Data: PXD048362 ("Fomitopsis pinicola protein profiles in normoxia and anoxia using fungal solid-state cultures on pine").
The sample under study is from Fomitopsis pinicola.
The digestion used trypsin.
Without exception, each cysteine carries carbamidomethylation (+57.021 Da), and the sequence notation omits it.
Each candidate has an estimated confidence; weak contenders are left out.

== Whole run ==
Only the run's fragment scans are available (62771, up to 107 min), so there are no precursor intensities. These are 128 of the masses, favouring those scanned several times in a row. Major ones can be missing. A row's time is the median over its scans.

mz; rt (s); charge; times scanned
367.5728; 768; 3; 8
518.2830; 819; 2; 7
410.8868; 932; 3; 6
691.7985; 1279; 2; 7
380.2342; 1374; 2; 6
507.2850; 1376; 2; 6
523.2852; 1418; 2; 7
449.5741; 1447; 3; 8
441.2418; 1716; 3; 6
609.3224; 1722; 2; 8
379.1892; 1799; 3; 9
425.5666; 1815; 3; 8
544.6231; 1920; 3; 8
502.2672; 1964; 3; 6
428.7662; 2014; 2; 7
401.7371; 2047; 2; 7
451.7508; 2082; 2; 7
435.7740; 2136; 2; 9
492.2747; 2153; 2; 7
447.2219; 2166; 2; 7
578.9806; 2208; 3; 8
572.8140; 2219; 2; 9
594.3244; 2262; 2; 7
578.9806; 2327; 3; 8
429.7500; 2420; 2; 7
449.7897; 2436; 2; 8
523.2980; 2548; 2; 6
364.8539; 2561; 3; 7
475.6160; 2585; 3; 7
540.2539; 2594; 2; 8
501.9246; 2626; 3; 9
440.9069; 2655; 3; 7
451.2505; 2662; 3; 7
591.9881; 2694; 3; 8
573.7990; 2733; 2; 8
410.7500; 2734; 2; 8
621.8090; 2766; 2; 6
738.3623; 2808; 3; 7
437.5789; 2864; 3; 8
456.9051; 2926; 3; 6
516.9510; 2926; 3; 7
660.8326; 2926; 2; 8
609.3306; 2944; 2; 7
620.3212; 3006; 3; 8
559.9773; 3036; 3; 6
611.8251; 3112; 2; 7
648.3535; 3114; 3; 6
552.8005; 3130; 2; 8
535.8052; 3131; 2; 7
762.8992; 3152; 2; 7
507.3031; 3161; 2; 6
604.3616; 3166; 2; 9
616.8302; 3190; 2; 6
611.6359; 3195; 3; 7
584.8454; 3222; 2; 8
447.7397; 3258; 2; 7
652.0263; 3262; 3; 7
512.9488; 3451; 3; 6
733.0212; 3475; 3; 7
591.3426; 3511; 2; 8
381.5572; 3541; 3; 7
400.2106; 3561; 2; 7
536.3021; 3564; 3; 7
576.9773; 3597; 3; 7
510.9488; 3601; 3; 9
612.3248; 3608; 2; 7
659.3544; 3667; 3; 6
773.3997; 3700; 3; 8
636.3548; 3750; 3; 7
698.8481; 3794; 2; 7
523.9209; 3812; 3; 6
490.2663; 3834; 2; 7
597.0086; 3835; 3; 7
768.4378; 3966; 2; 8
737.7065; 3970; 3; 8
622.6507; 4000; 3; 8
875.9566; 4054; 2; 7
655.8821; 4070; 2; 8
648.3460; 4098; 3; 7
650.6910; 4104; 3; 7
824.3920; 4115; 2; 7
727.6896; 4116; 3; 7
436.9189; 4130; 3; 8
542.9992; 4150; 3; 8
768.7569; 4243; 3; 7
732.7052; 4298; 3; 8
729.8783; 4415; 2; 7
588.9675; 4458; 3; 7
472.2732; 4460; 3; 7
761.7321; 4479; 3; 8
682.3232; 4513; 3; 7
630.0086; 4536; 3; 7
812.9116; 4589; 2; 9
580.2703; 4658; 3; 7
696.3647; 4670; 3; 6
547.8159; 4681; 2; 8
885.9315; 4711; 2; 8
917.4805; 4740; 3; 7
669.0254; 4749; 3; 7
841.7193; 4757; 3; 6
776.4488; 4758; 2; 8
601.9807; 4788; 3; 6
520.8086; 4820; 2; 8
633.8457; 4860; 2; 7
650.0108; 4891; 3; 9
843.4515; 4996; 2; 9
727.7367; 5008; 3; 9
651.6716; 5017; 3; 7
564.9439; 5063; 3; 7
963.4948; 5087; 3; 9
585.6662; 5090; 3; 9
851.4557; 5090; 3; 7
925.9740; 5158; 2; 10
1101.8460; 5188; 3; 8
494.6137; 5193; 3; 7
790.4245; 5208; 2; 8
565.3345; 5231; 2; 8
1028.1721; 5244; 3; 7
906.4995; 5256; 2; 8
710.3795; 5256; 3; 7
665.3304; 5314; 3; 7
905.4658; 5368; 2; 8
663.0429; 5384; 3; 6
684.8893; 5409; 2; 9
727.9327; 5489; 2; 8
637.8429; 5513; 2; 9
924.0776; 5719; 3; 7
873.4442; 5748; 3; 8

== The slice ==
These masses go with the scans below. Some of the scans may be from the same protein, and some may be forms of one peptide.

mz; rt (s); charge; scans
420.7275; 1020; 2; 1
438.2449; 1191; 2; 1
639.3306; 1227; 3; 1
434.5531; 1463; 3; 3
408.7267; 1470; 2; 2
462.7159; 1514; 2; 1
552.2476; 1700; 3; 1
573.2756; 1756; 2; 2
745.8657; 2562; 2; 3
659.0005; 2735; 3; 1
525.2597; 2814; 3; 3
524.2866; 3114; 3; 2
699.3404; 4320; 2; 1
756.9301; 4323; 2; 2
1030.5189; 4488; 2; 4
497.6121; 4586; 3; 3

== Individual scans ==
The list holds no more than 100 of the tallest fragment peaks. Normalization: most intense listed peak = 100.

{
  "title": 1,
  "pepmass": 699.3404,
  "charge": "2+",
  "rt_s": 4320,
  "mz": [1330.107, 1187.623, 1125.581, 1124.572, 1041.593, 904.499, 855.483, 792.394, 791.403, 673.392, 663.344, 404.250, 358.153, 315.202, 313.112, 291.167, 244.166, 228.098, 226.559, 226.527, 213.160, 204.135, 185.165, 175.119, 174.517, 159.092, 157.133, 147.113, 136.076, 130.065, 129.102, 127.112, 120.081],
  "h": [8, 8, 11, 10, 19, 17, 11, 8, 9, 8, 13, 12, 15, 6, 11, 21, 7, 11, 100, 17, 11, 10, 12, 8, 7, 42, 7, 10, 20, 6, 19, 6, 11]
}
Peak assignments: [(147.113, "y1 +K"), (204.135, "y2 +G"), (291.167, "y3 +S"), (404.250, "y4 +L"), (663.344, "y6 +CV"), (791.403, "y7 +Q"), (904.499, "y8 +L"), (1124.572, "y10 +GY"), (129.102, "y1-H2O"), (313.112, "b4-H2O"), (136.076, "imm. Y"), (1125.581, "y10 13C")]
Rank 1: DGTGYLQCVLSGK
Match probability: 0.99
From: asparagine--tRNA ligase (FOMPIDRAFT_1022841, S8EBY0, Fomitopsis schrenkii)

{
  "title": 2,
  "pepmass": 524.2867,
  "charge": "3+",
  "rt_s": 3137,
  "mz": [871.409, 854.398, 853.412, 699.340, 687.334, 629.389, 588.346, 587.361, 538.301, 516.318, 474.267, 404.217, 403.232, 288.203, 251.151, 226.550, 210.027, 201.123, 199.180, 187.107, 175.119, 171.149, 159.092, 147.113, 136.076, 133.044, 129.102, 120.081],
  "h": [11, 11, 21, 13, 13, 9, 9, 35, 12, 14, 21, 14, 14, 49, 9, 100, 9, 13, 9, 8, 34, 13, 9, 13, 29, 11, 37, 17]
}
Peak assignments: [(175.119, "y1 +R"), (288.203, "y2 +L"), (403.232, "y3 +D"), (474.267, "y4 +A"), (587.361, "y5 +L"), (687.334, "b6"), (871.409, "b8 +PS"), (853.412, "b8-H2O"), (854.398, "b8-NH3")]
Rank 1: LNEKSDPSILADLR
Match probability: 0.99
From: asparagine--tRNA ligase (FOMPIDRAFT_1022841, S8EBY0, Fomitopsis schrenkii)

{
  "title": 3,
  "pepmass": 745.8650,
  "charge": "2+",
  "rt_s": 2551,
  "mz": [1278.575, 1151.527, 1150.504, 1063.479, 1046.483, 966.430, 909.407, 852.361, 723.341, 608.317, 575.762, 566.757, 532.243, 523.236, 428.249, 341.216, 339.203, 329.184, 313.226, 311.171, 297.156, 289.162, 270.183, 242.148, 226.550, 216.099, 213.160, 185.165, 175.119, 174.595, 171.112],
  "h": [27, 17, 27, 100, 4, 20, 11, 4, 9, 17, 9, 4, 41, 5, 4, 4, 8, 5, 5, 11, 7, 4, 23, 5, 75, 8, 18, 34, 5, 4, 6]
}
Peak assignments: [(175.119, "y1 +R"), (289.162, "y2 +N"), (608.317, "y5 +AFT"), (723.341, "y6 +D"), (909.407, "y8 +GE"), (966.430, "y9 +G"), (1063.479, "y10 +P"), (532.243, "y10²⁺"), (1150.504, "y11 +S"), (575.762, "y11²⁺"), (1278.575, "y13 +GA"), (213.160, "b2 +VL"), (270.183, "b3 +G"), (341.216, "b4 +A"), (428.249, "b5 +S"), (523.236, "y10-H2O²⁺"), (566.757, "y11-H2O²⁺"), (185.165, "a2"), (171.112, "int LG"), (216.099, "int TN"), (242.148, "int LGA"), (329.184, "int LGAS")]
Rank 1: VLGASPGGEDAFTNR
Match probability: 0.99
From: asparagine--tRNA ligase (FOMPIDRAFT_1022841, S8EBY0, Fomitopsis schrenkii)

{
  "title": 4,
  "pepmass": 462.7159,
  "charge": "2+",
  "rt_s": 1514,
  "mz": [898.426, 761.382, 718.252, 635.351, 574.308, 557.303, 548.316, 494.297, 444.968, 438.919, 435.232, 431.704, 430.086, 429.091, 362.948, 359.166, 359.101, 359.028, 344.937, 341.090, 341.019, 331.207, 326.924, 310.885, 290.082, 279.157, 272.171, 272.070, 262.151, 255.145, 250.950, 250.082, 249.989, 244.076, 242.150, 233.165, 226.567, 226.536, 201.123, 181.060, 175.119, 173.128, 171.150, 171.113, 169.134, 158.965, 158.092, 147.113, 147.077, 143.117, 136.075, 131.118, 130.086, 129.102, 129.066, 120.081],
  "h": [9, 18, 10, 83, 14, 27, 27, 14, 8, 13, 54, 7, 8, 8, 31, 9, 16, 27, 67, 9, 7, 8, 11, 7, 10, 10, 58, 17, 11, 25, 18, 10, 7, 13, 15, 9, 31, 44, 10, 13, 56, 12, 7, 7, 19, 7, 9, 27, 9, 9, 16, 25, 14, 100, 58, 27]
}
Peak assignments: [(175.119, "y1 +R"), (272.171, "y2 +P"), (435.232, "y3 +Y"), (548.316, "y4 +L"), (635.351, "y5 +S"), (290.082, "b2 +EC"), (158.092, "y1-NH3"), (255.145, "y2-NH3"), (272.070, "b2-H2O"), (359.101, "b3-H2O"), (136.075, "imm. Y")]
Rank 1: ECSLYPR
Match probability: 0.99
From: asparagine--tRNA ligase (FOMPIDRAFT_1022841, S8EBY0, Fomitopsis schrenkii)

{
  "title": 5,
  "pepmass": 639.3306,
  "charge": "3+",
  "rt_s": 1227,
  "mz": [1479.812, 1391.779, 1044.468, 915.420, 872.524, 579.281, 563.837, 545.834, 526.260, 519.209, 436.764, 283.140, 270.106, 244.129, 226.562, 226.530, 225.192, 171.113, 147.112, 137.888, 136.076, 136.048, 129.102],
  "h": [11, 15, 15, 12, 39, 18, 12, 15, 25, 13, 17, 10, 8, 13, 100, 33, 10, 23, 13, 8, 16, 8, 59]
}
Peak assignments: [(147.112, "y1 +K"), (872.524, "y8"), (436.764, "y8²⁺"), (244.129, "b2 +KD"), (526.260, "b5 +PNA"), (915.420, "b8 +PYE"), (1044.468, "b9 +E"), (129.102, "y1-H2O"), (283.140, "int PNA"), (519.209, "int PYEE"), (136.076, "imm. Y")]
Rank 1: KDPNAPYEEPTQSALKK
Match probability: 0.90
From: asparagine--tRNA ligase (FOMPIDRAFT_1022841, S8EBY0, Fomitopsis schrenkii)

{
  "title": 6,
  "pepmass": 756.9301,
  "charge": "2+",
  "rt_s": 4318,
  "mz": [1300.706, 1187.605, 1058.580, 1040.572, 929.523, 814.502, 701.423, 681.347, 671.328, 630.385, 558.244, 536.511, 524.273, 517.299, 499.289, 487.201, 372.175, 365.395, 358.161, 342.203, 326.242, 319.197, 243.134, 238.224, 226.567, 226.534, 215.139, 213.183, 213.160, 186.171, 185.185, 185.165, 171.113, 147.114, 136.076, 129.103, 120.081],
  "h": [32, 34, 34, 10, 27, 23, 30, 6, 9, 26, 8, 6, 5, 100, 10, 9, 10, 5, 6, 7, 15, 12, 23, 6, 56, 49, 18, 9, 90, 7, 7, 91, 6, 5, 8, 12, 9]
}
Peak assignments: [(147.114, "y1 +K"), (319.197, "y3 +AT"), (517.299, "y5 +PT"), (630.385, "y6 +L"), (701.423, "y7 +A"), (814.502, "y8 +L"), (929.523, "y9 +D"), (1058.580, "y10 +E"), (1187.605, "y11 +E"), (1300.706, "y12 +L"), (213.160, "b2 +IV"), (326.242, "b3 +L"), (129.103, "y1-H2O"), (499.289, "y5-H2O"), (342.203, "y7-H2O²⁺"), (1040.572, "y10-H2O"), (681.347, "b6-H2O"), (185.165, "a2"), (215.139, "int LE-CO"), (243.134, "int LE"), (358.161, "int EDL"), (372.175, "int LEE"), (487.201, "int LEED")]
Rank 1: IVLEEDLALPTATK
Match probability: 0.99
From: asparagine--tRNA ligase (FOMPIDRAFT_1022841, S8EBY0, Fomitopsis schrenkii)

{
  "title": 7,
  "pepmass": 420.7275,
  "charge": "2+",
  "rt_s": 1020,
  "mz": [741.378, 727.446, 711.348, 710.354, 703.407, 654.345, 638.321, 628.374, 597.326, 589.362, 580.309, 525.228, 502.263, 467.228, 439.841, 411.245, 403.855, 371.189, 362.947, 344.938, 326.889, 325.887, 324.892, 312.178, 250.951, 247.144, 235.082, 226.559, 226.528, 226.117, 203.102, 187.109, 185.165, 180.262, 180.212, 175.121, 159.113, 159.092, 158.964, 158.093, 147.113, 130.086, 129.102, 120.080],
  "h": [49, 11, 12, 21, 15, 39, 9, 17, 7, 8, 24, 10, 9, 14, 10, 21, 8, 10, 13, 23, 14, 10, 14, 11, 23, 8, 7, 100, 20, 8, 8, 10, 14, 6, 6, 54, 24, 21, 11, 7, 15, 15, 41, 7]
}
Peak assignments: [(175.121, "y1 +R"), (312.178, "y2 +H"), (411.245, "y3 +V"), (597.326, "y4 +W"), (654.345, "y5 +G"), (741.378, "y6 +S"), (371.189, "y6²⁺"), (187.109, "b2 +VS"), (158.093, "y1-NH3"), (580.309, "y4-NH3"), (226.117, "b3-H2O"), (159.113, "a2"), (159.092, "imm. W")]
Rank 1: VSGWVHR
Match probability: 0.99
From: asparagine--tRNA ligase (FOMPIDRAFT_1022841, S8EBY0, Fomitopsis schrenkii)

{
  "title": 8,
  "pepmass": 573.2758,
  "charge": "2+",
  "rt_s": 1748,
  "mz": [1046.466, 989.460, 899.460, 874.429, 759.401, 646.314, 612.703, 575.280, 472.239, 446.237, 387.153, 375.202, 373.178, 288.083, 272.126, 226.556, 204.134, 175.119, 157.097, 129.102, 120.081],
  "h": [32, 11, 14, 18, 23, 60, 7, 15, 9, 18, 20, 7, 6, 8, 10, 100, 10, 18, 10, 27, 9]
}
Peak assignments: [(175.119, "y1 +R"), (375.202, "y3 +AE"), (446.237, "y4 +A"), (575.280, "y5 +E"), (646.314, "y6 +A"), (759.401, "y7 +I"), (874.429, "y8 +D"), (989.460, "y9 +D"), (157.097, "b2 +VG"), (272.126, "b3 +D"), (387.153, "b4 +D"), (129.102, "a2"), (288.083, "int GDD")]
Rank 1: VGDDIAEAAER
Match probability: 0.99
From: asparagine--tRNA ligase (FOMPIDRAFT_1022841, S8EBY0, Fomitopsis schrenkii)

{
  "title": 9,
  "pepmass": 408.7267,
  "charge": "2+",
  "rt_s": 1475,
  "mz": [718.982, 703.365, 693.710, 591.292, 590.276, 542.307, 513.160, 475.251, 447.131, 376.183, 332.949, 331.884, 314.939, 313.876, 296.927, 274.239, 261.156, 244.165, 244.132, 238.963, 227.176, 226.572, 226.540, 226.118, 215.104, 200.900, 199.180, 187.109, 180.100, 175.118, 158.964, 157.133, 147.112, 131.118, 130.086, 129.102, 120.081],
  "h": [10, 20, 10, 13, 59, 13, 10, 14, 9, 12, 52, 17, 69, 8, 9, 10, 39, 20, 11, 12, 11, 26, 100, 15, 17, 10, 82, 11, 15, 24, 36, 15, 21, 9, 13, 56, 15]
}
Peak assignments: [(147.112, "y1 +K"), (376.183, "y3 +ND"), (590.276, "y5 +VD"), (703.365, "y6 +L"), (227.176, "b2 +LL"), (129.102, "y1-H2O"), (130.086, "y1-NH3"), (244.132, "y2-H2O"), (199.180, "a2")]
Rank 1: LLVDNDK
Match probability: 0.60
From: Uncharacterized protein (FOMPIDRAFT_1058702, S8EEM0, Fomitopsis schrenkii), if the peptide is right

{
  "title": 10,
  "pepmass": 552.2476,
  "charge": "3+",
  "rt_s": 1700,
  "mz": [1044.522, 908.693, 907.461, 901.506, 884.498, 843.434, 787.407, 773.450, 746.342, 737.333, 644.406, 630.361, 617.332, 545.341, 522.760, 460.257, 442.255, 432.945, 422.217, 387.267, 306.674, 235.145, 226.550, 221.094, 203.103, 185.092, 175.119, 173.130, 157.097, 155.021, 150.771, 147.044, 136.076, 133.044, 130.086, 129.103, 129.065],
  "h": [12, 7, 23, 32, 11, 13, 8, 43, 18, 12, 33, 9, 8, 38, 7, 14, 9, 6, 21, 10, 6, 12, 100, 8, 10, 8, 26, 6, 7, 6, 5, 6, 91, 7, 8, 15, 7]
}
Peak assignments: [(175.119, "y1 +R"), (460.257, "y4 +GVE"), (630.361, "y6 +GL"), (907.461, "y9 +GGY"), (1044.522, "y10 +H"), (522.760, "y10²⁺"), (746.342, "y14²⁺"), (221.094, "b2 +YG"), (306.674, "y6-H2O²⁺"), (737.333, "y14-H2O²⁺"), (133.044, "imm. C(cam)"), (136.076, "imm. Y")]
Rank 1: YGTCEHGGYGLGVER
Match probability: 0.99
From: asparagine--tRNA ligase (FOMPIDRAFT_1022841, S8EBY0, Fomitopsis schrenkii)

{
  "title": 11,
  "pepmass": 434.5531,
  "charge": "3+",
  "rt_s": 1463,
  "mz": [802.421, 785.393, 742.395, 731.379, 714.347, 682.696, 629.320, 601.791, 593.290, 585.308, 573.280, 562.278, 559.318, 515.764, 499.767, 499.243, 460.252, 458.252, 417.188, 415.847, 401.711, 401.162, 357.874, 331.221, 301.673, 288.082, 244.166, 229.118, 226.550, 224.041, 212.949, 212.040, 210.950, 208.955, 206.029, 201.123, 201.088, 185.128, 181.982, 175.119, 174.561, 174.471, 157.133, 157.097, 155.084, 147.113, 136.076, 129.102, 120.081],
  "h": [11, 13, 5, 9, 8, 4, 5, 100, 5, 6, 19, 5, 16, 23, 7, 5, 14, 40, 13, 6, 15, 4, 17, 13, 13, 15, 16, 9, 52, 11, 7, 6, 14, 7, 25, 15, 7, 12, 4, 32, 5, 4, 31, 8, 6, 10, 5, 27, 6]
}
Against scan 8, the neutral mass is about 156.10 Da heavier. Shared peaks include that scan's b2 and y1. Shifted by that mass: scan 8's y5 to 731.379 (y6 here), y6 to 802.421 (y7 here).
Peak assignments: [(175.119, "y1 +R"), (331.221, "y2 +R"), (301.673, "y5²⁺ +AAE"), (731.379, "y6 +E"), (802.421, "y7 +A"), (401.711, "y7²⁺"), (458.252, "y8²⁺ +I"), (515.764, "y9²⁺ +D"), (573.280, "y10²⁺ +D"), (601.791, "y11²⁺ +G"), (157.097, "b2 +VG"), (585.308, "y5-NH3"), (714.347, "y6-NH3"), (785.393, "y7-NH3"), (129.102, "a2"), (157.133, "int IA-CO"), (185.128, "int IA"), (201.088, "int AE"), (201.123, "int DI-CO"), (229.118, "int DI"), (288.082, "int GDD")]
Rank 1: VGDDIAEAAERR
Match probability: 0.99
From: asparagine--tRNA ligase (FOMPIDRAFT_1022841, S8EBY0, Fomitopsis schrenkii)

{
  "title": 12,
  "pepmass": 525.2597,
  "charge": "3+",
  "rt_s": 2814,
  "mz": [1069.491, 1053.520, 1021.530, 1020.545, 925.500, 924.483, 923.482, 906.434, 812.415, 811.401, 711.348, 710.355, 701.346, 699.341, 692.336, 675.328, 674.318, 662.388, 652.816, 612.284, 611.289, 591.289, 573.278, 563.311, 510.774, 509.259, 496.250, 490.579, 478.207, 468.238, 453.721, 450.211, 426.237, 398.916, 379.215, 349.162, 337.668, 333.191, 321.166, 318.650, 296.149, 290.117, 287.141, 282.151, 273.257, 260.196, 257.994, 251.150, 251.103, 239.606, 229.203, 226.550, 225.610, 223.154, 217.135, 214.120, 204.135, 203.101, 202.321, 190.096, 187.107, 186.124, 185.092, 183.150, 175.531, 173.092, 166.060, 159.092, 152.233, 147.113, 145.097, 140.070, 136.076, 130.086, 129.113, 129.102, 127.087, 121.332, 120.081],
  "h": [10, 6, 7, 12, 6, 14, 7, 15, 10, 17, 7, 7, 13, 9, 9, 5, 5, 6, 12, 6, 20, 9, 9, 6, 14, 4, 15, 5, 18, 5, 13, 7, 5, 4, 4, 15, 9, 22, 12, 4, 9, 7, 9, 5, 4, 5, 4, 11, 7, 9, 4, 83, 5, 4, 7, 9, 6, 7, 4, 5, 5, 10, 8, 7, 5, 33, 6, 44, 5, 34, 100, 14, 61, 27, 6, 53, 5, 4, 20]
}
Peak assignments: [(147.113, "y1 +K"), (333.191, "y2 +W"), (496.250, "y3 +Y"), (611.289, "y4 +D"), (710.355, "y5 +V"), (811.401, "y6 +T"), (924.483, "y7 +L"), (1053.520, "y8 +E"), (652.816, "y11²⁺ +GGH"), (701.346, "y12²⁺ +P"), (173.092, "b2 +TA"), (129.102, "y1-H2O"), (130.086, "y1-NH3"), (692.336, "y5-H2O"), (612.284, "b12-H2O²⁺"), (145.097, "a2"), (349.162, "int PGGH"), (478.207, "int PGGHE"), (591.289, "int PGGHEL"), (136.076, "imm. Y"), (159.092, "imm. W")]
Rank 1: TAPGGHELTVDYWK
Match probability: 0.99
From: asparagine--tRNA ligase (FOMPIDRAFT_1022841, S8EBY0, Fomitopsis schrenkii)

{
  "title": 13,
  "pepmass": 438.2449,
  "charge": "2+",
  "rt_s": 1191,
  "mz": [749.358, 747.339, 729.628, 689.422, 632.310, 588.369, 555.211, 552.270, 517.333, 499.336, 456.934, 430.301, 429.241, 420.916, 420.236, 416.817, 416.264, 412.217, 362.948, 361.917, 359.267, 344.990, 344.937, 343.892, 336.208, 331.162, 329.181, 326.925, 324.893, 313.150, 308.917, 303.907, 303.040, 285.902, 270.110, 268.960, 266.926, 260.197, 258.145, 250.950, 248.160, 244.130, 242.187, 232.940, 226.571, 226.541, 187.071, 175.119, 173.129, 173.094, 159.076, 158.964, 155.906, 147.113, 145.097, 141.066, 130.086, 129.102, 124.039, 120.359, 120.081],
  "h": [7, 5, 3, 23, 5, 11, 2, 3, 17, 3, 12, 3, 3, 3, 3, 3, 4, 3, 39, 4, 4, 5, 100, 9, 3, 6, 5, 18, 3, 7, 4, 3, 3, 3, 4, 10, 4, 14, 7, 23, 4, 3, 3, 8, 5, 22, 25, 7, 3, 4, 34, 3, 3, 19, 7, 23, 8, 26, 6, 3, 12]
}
Peak assignments: [(147.113, "y1 +K"), (260.197, "y2 +L"), (359.267, "y3 +V"), (430.301, "y4 +A"), (517.333, "y5 +S"), (588.369, "y6 +A"), (689.422, "y7 +T"), (187.071, "b2 +GE"), (129.102, "y1-H2O"), (130.086, "y1-NH3"), (242.187, "y2-H2O"), (336.208, "y7-H2O²⁺"), (270.110, "b3-H2O"), (159.076, "a2"), (429.241, "prec-H2O²⁺"), (258.145, "int SAV"), (329.181, "int ASAV"), (331.162, "int TASA")]
Rank 1: GETASAVLK
Match probability: 0.99
From: asparagine--tRNA ligase (FOMPIDRAFT_1022841, S8EBY0, Fomitopsis schrenkii)

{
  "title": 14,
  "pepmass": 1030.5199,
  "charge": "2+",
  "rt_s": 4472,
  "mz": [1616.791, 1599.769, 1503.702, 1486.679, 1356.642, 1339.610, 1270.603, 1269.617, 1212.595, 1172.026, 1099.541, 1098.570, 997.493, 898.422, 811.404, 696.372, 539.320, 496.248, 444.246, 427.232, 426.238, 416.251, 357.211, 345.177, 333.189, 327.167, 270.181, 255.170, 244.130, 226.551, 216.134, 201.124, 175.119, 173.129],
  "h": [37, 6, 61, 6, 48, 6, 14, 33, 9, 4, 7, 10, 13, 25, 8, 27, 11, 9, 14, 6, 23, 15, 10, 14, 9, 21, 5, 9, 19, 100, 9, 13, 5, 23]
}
Peak assignments: [(175.119, "y1 +R"), (333.189, "y3 +GT"), (496.248, "y4 +Y"), (696.372, "y6 +SL"), (811.404, "y7 +D"), (898.422, "y8 +S"), (997.493, "y9 +V"), (1212.595, "y11 +NT"), (1269.617, "y12 +G"), (1356.642, "y13 +S"), (1503.702, "y14 +F"), (1616.791, "y15 +I"), (201.124, "b2 +TV"), (345.177, "b4 +SG"), (444.246, "b5 +V"), (1339.610, "y13-NH3"), (1486.679, "y14-NH3"), (1599.769, "y15-NH3"), (327.167, "b4-H2O"), (426.238, "b5-H2O"), (539.320, "b6-H2O"), (173.129, "a2"), (416.251, "a5"), (244.130, "int VSG"), (270.181, "int GVI"), (357.211, "int SGVI")]
Rank 1: TVSGVIFSGNTVSDSLYGTR
Match probability: 0.99
From: endo-polygalacturonase (FOMPIDRAFT_159821, S8EEH7, Fomitopsis schrenkii)

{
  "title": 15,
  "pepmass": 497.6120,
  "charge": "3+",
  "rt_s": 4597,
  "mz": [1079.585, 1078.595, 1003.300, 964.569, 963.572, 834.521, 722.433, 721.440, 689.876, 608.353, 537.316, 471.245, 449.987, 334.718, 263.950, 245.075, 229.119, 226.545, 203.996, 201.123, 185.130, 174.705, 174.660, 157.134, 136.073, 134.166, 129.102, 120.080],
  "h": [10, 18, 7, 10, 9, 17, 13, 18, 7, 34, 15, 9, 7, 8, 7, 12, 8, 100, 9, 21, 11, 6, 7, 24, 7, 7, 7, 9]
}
Peak assignments: [(537.316, "y4"), (608.353, "y5 +A"), (721.440, "y6 +L"), (834.521, "y7 +L"), (963.572, "y8 +E"), (1078.595, "y9 +D"), (185.130, "b2 +IA"), (157.134, "a2"), (471.245, "int IDEL"), (136.073, "imm. Y"), (964.569, "y8 13C")]
Rank 1: IADIDELLAAYKR
Match probability: 0.99
From: asparagine--tRNA ligase (FOMPIDRAFT_1022841, S8EBY0, Fomitopsis schrenkii)

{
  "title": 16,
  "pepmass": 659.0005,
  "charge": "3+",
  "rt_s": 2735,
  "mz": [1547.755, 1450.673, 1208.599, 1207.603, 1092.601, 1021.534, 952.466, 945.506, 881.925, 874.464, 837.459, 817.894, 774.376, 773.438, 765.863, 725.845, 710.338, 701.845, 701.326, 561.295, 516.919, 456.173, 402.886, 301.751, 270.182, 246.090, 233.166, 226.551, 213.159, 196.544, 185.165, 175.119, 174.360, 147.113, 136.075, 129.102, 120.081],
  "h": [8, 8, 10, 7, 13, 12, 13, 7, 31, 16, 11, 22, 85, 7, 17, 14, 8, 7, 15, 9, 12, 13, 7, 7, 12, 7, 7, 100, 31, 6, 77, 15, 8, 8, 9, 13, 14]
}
Against scan 3, the neutral mass is about 484.26 Da heavier. Shared peaks include that scan's b2 and b3. Moved by the same mass: that scan's y2 to 773.438 (y6 here), y5 to 1092.601 (y9 here), y6 to 1207.603 (y10 here), y9 to 1450.673 (y13 here), y10 to 1547.755 (y14 here).
Peak assignments: [(147.113, "y1 +K"), (773.438, "y6"), (874.464, "y7 +T"), (1021.534, "y8 +F"), (1092.601, "y9 +A"), (1207.603, "y10 +D"), (1450.673, "y13 +GGE"), (725.845, "y13²⁺"), (1547.755, "y14 +P"), (774.376, "y14²⁺"), (817.894, "y15²⁺ +S"), (881.925, "y17²⁺ +GA"), (213.159, "b2 +VL"), (270.182, "b3 +G"), (129.102, "y1-H2O"), (765.863, "y14-NH3²⁺"), (185.165, "a2"), (456.173, "int PGGED"), (120.081, "imm. F"), (1208.599, "y10 13C")]
Rank 1: VLGASPGGEDAFTNRLNEK
Match probability: 0.99
From: asparagine--tRNA ligase (FOMPIDRAFT_1022841, S8EBY0, Fomitopsis schrenkii)

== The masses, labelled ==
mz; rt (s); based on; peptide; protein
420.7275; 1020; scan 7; VSGWVHR; asparagine--tRNA ligase (S8EBY0)
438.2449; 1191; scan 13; GETASAVLK; asparagine--tRNA ligase (S8EBY0)
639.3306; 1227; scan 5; KDPNAPYEEPTQSALKK; asparagine--tRNA ligase (S8EBY0)
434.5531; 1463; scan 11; VGDDIAEAAERR; asparagine--tRNA ligase (S8EBY0)
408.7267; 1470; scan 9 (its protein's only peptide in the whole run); LLVDNDK (uncertain); Uncharacterized protein (S8EEM0), if the peptide is right (rests on one peptide)
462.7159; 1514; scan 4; ECSLYPR; asparagine--tRNA ligase (S8EBY0)
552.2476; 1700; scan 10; YGTCEHGGYGLGVER; asparagine--tRNA ligase (S8EBY0)
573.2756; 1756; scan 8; VGDDIAEAAER; asparagine--tRNA ligase (S8EBY0)
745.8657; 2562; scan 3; VLGASPGGEDAFTNR; asparagine--tRNA ligase (S8EBY0)
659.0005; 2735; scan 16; VLGASPGGEDAFTNRLNEK; asparagine--tRNA ligase (S8EBY0)
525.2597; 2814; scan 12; TAPGGHELTVDYWK; asparagine--tRNA ligase (S8EBY0)
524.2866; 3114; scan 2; LNEKSDPSILADLR; asparagine--tRNA ligase (S8EBY0)
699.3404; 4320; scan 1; DGTGYLQCVLSGK; asparagine--tRNA ligase (S8EBY0)
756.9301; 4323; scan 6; IVLEEDLALPTATK; asparagine--tRNA ligase (S8EBY0)
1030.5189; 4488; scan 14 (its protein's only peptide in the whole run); TVSGVIFSGNTVSDSLYGTR; endo-polygalacturonase (S8EEH7) (rests on one peptide)
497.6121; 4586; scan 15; IADIDELLAAYKR; asparagine--tRNA ligase (S8EBY0)

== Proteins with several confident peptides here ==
- Scans 1, 2, 3, 4, 5, 6, 7, 8, 10, 11, 12, 13, 15 and 16: 14 peptides of asparagine--tRNA ligase (FOMPIDRAFT_1022841, S8EBY0, Fomitopsis schrenkii). These scans cover residues 44-60, 103-116, 132-138, 152-164, 194-236, 242-250, 435-446, 504-516, 533-547 and 560-566 of its 573 residues.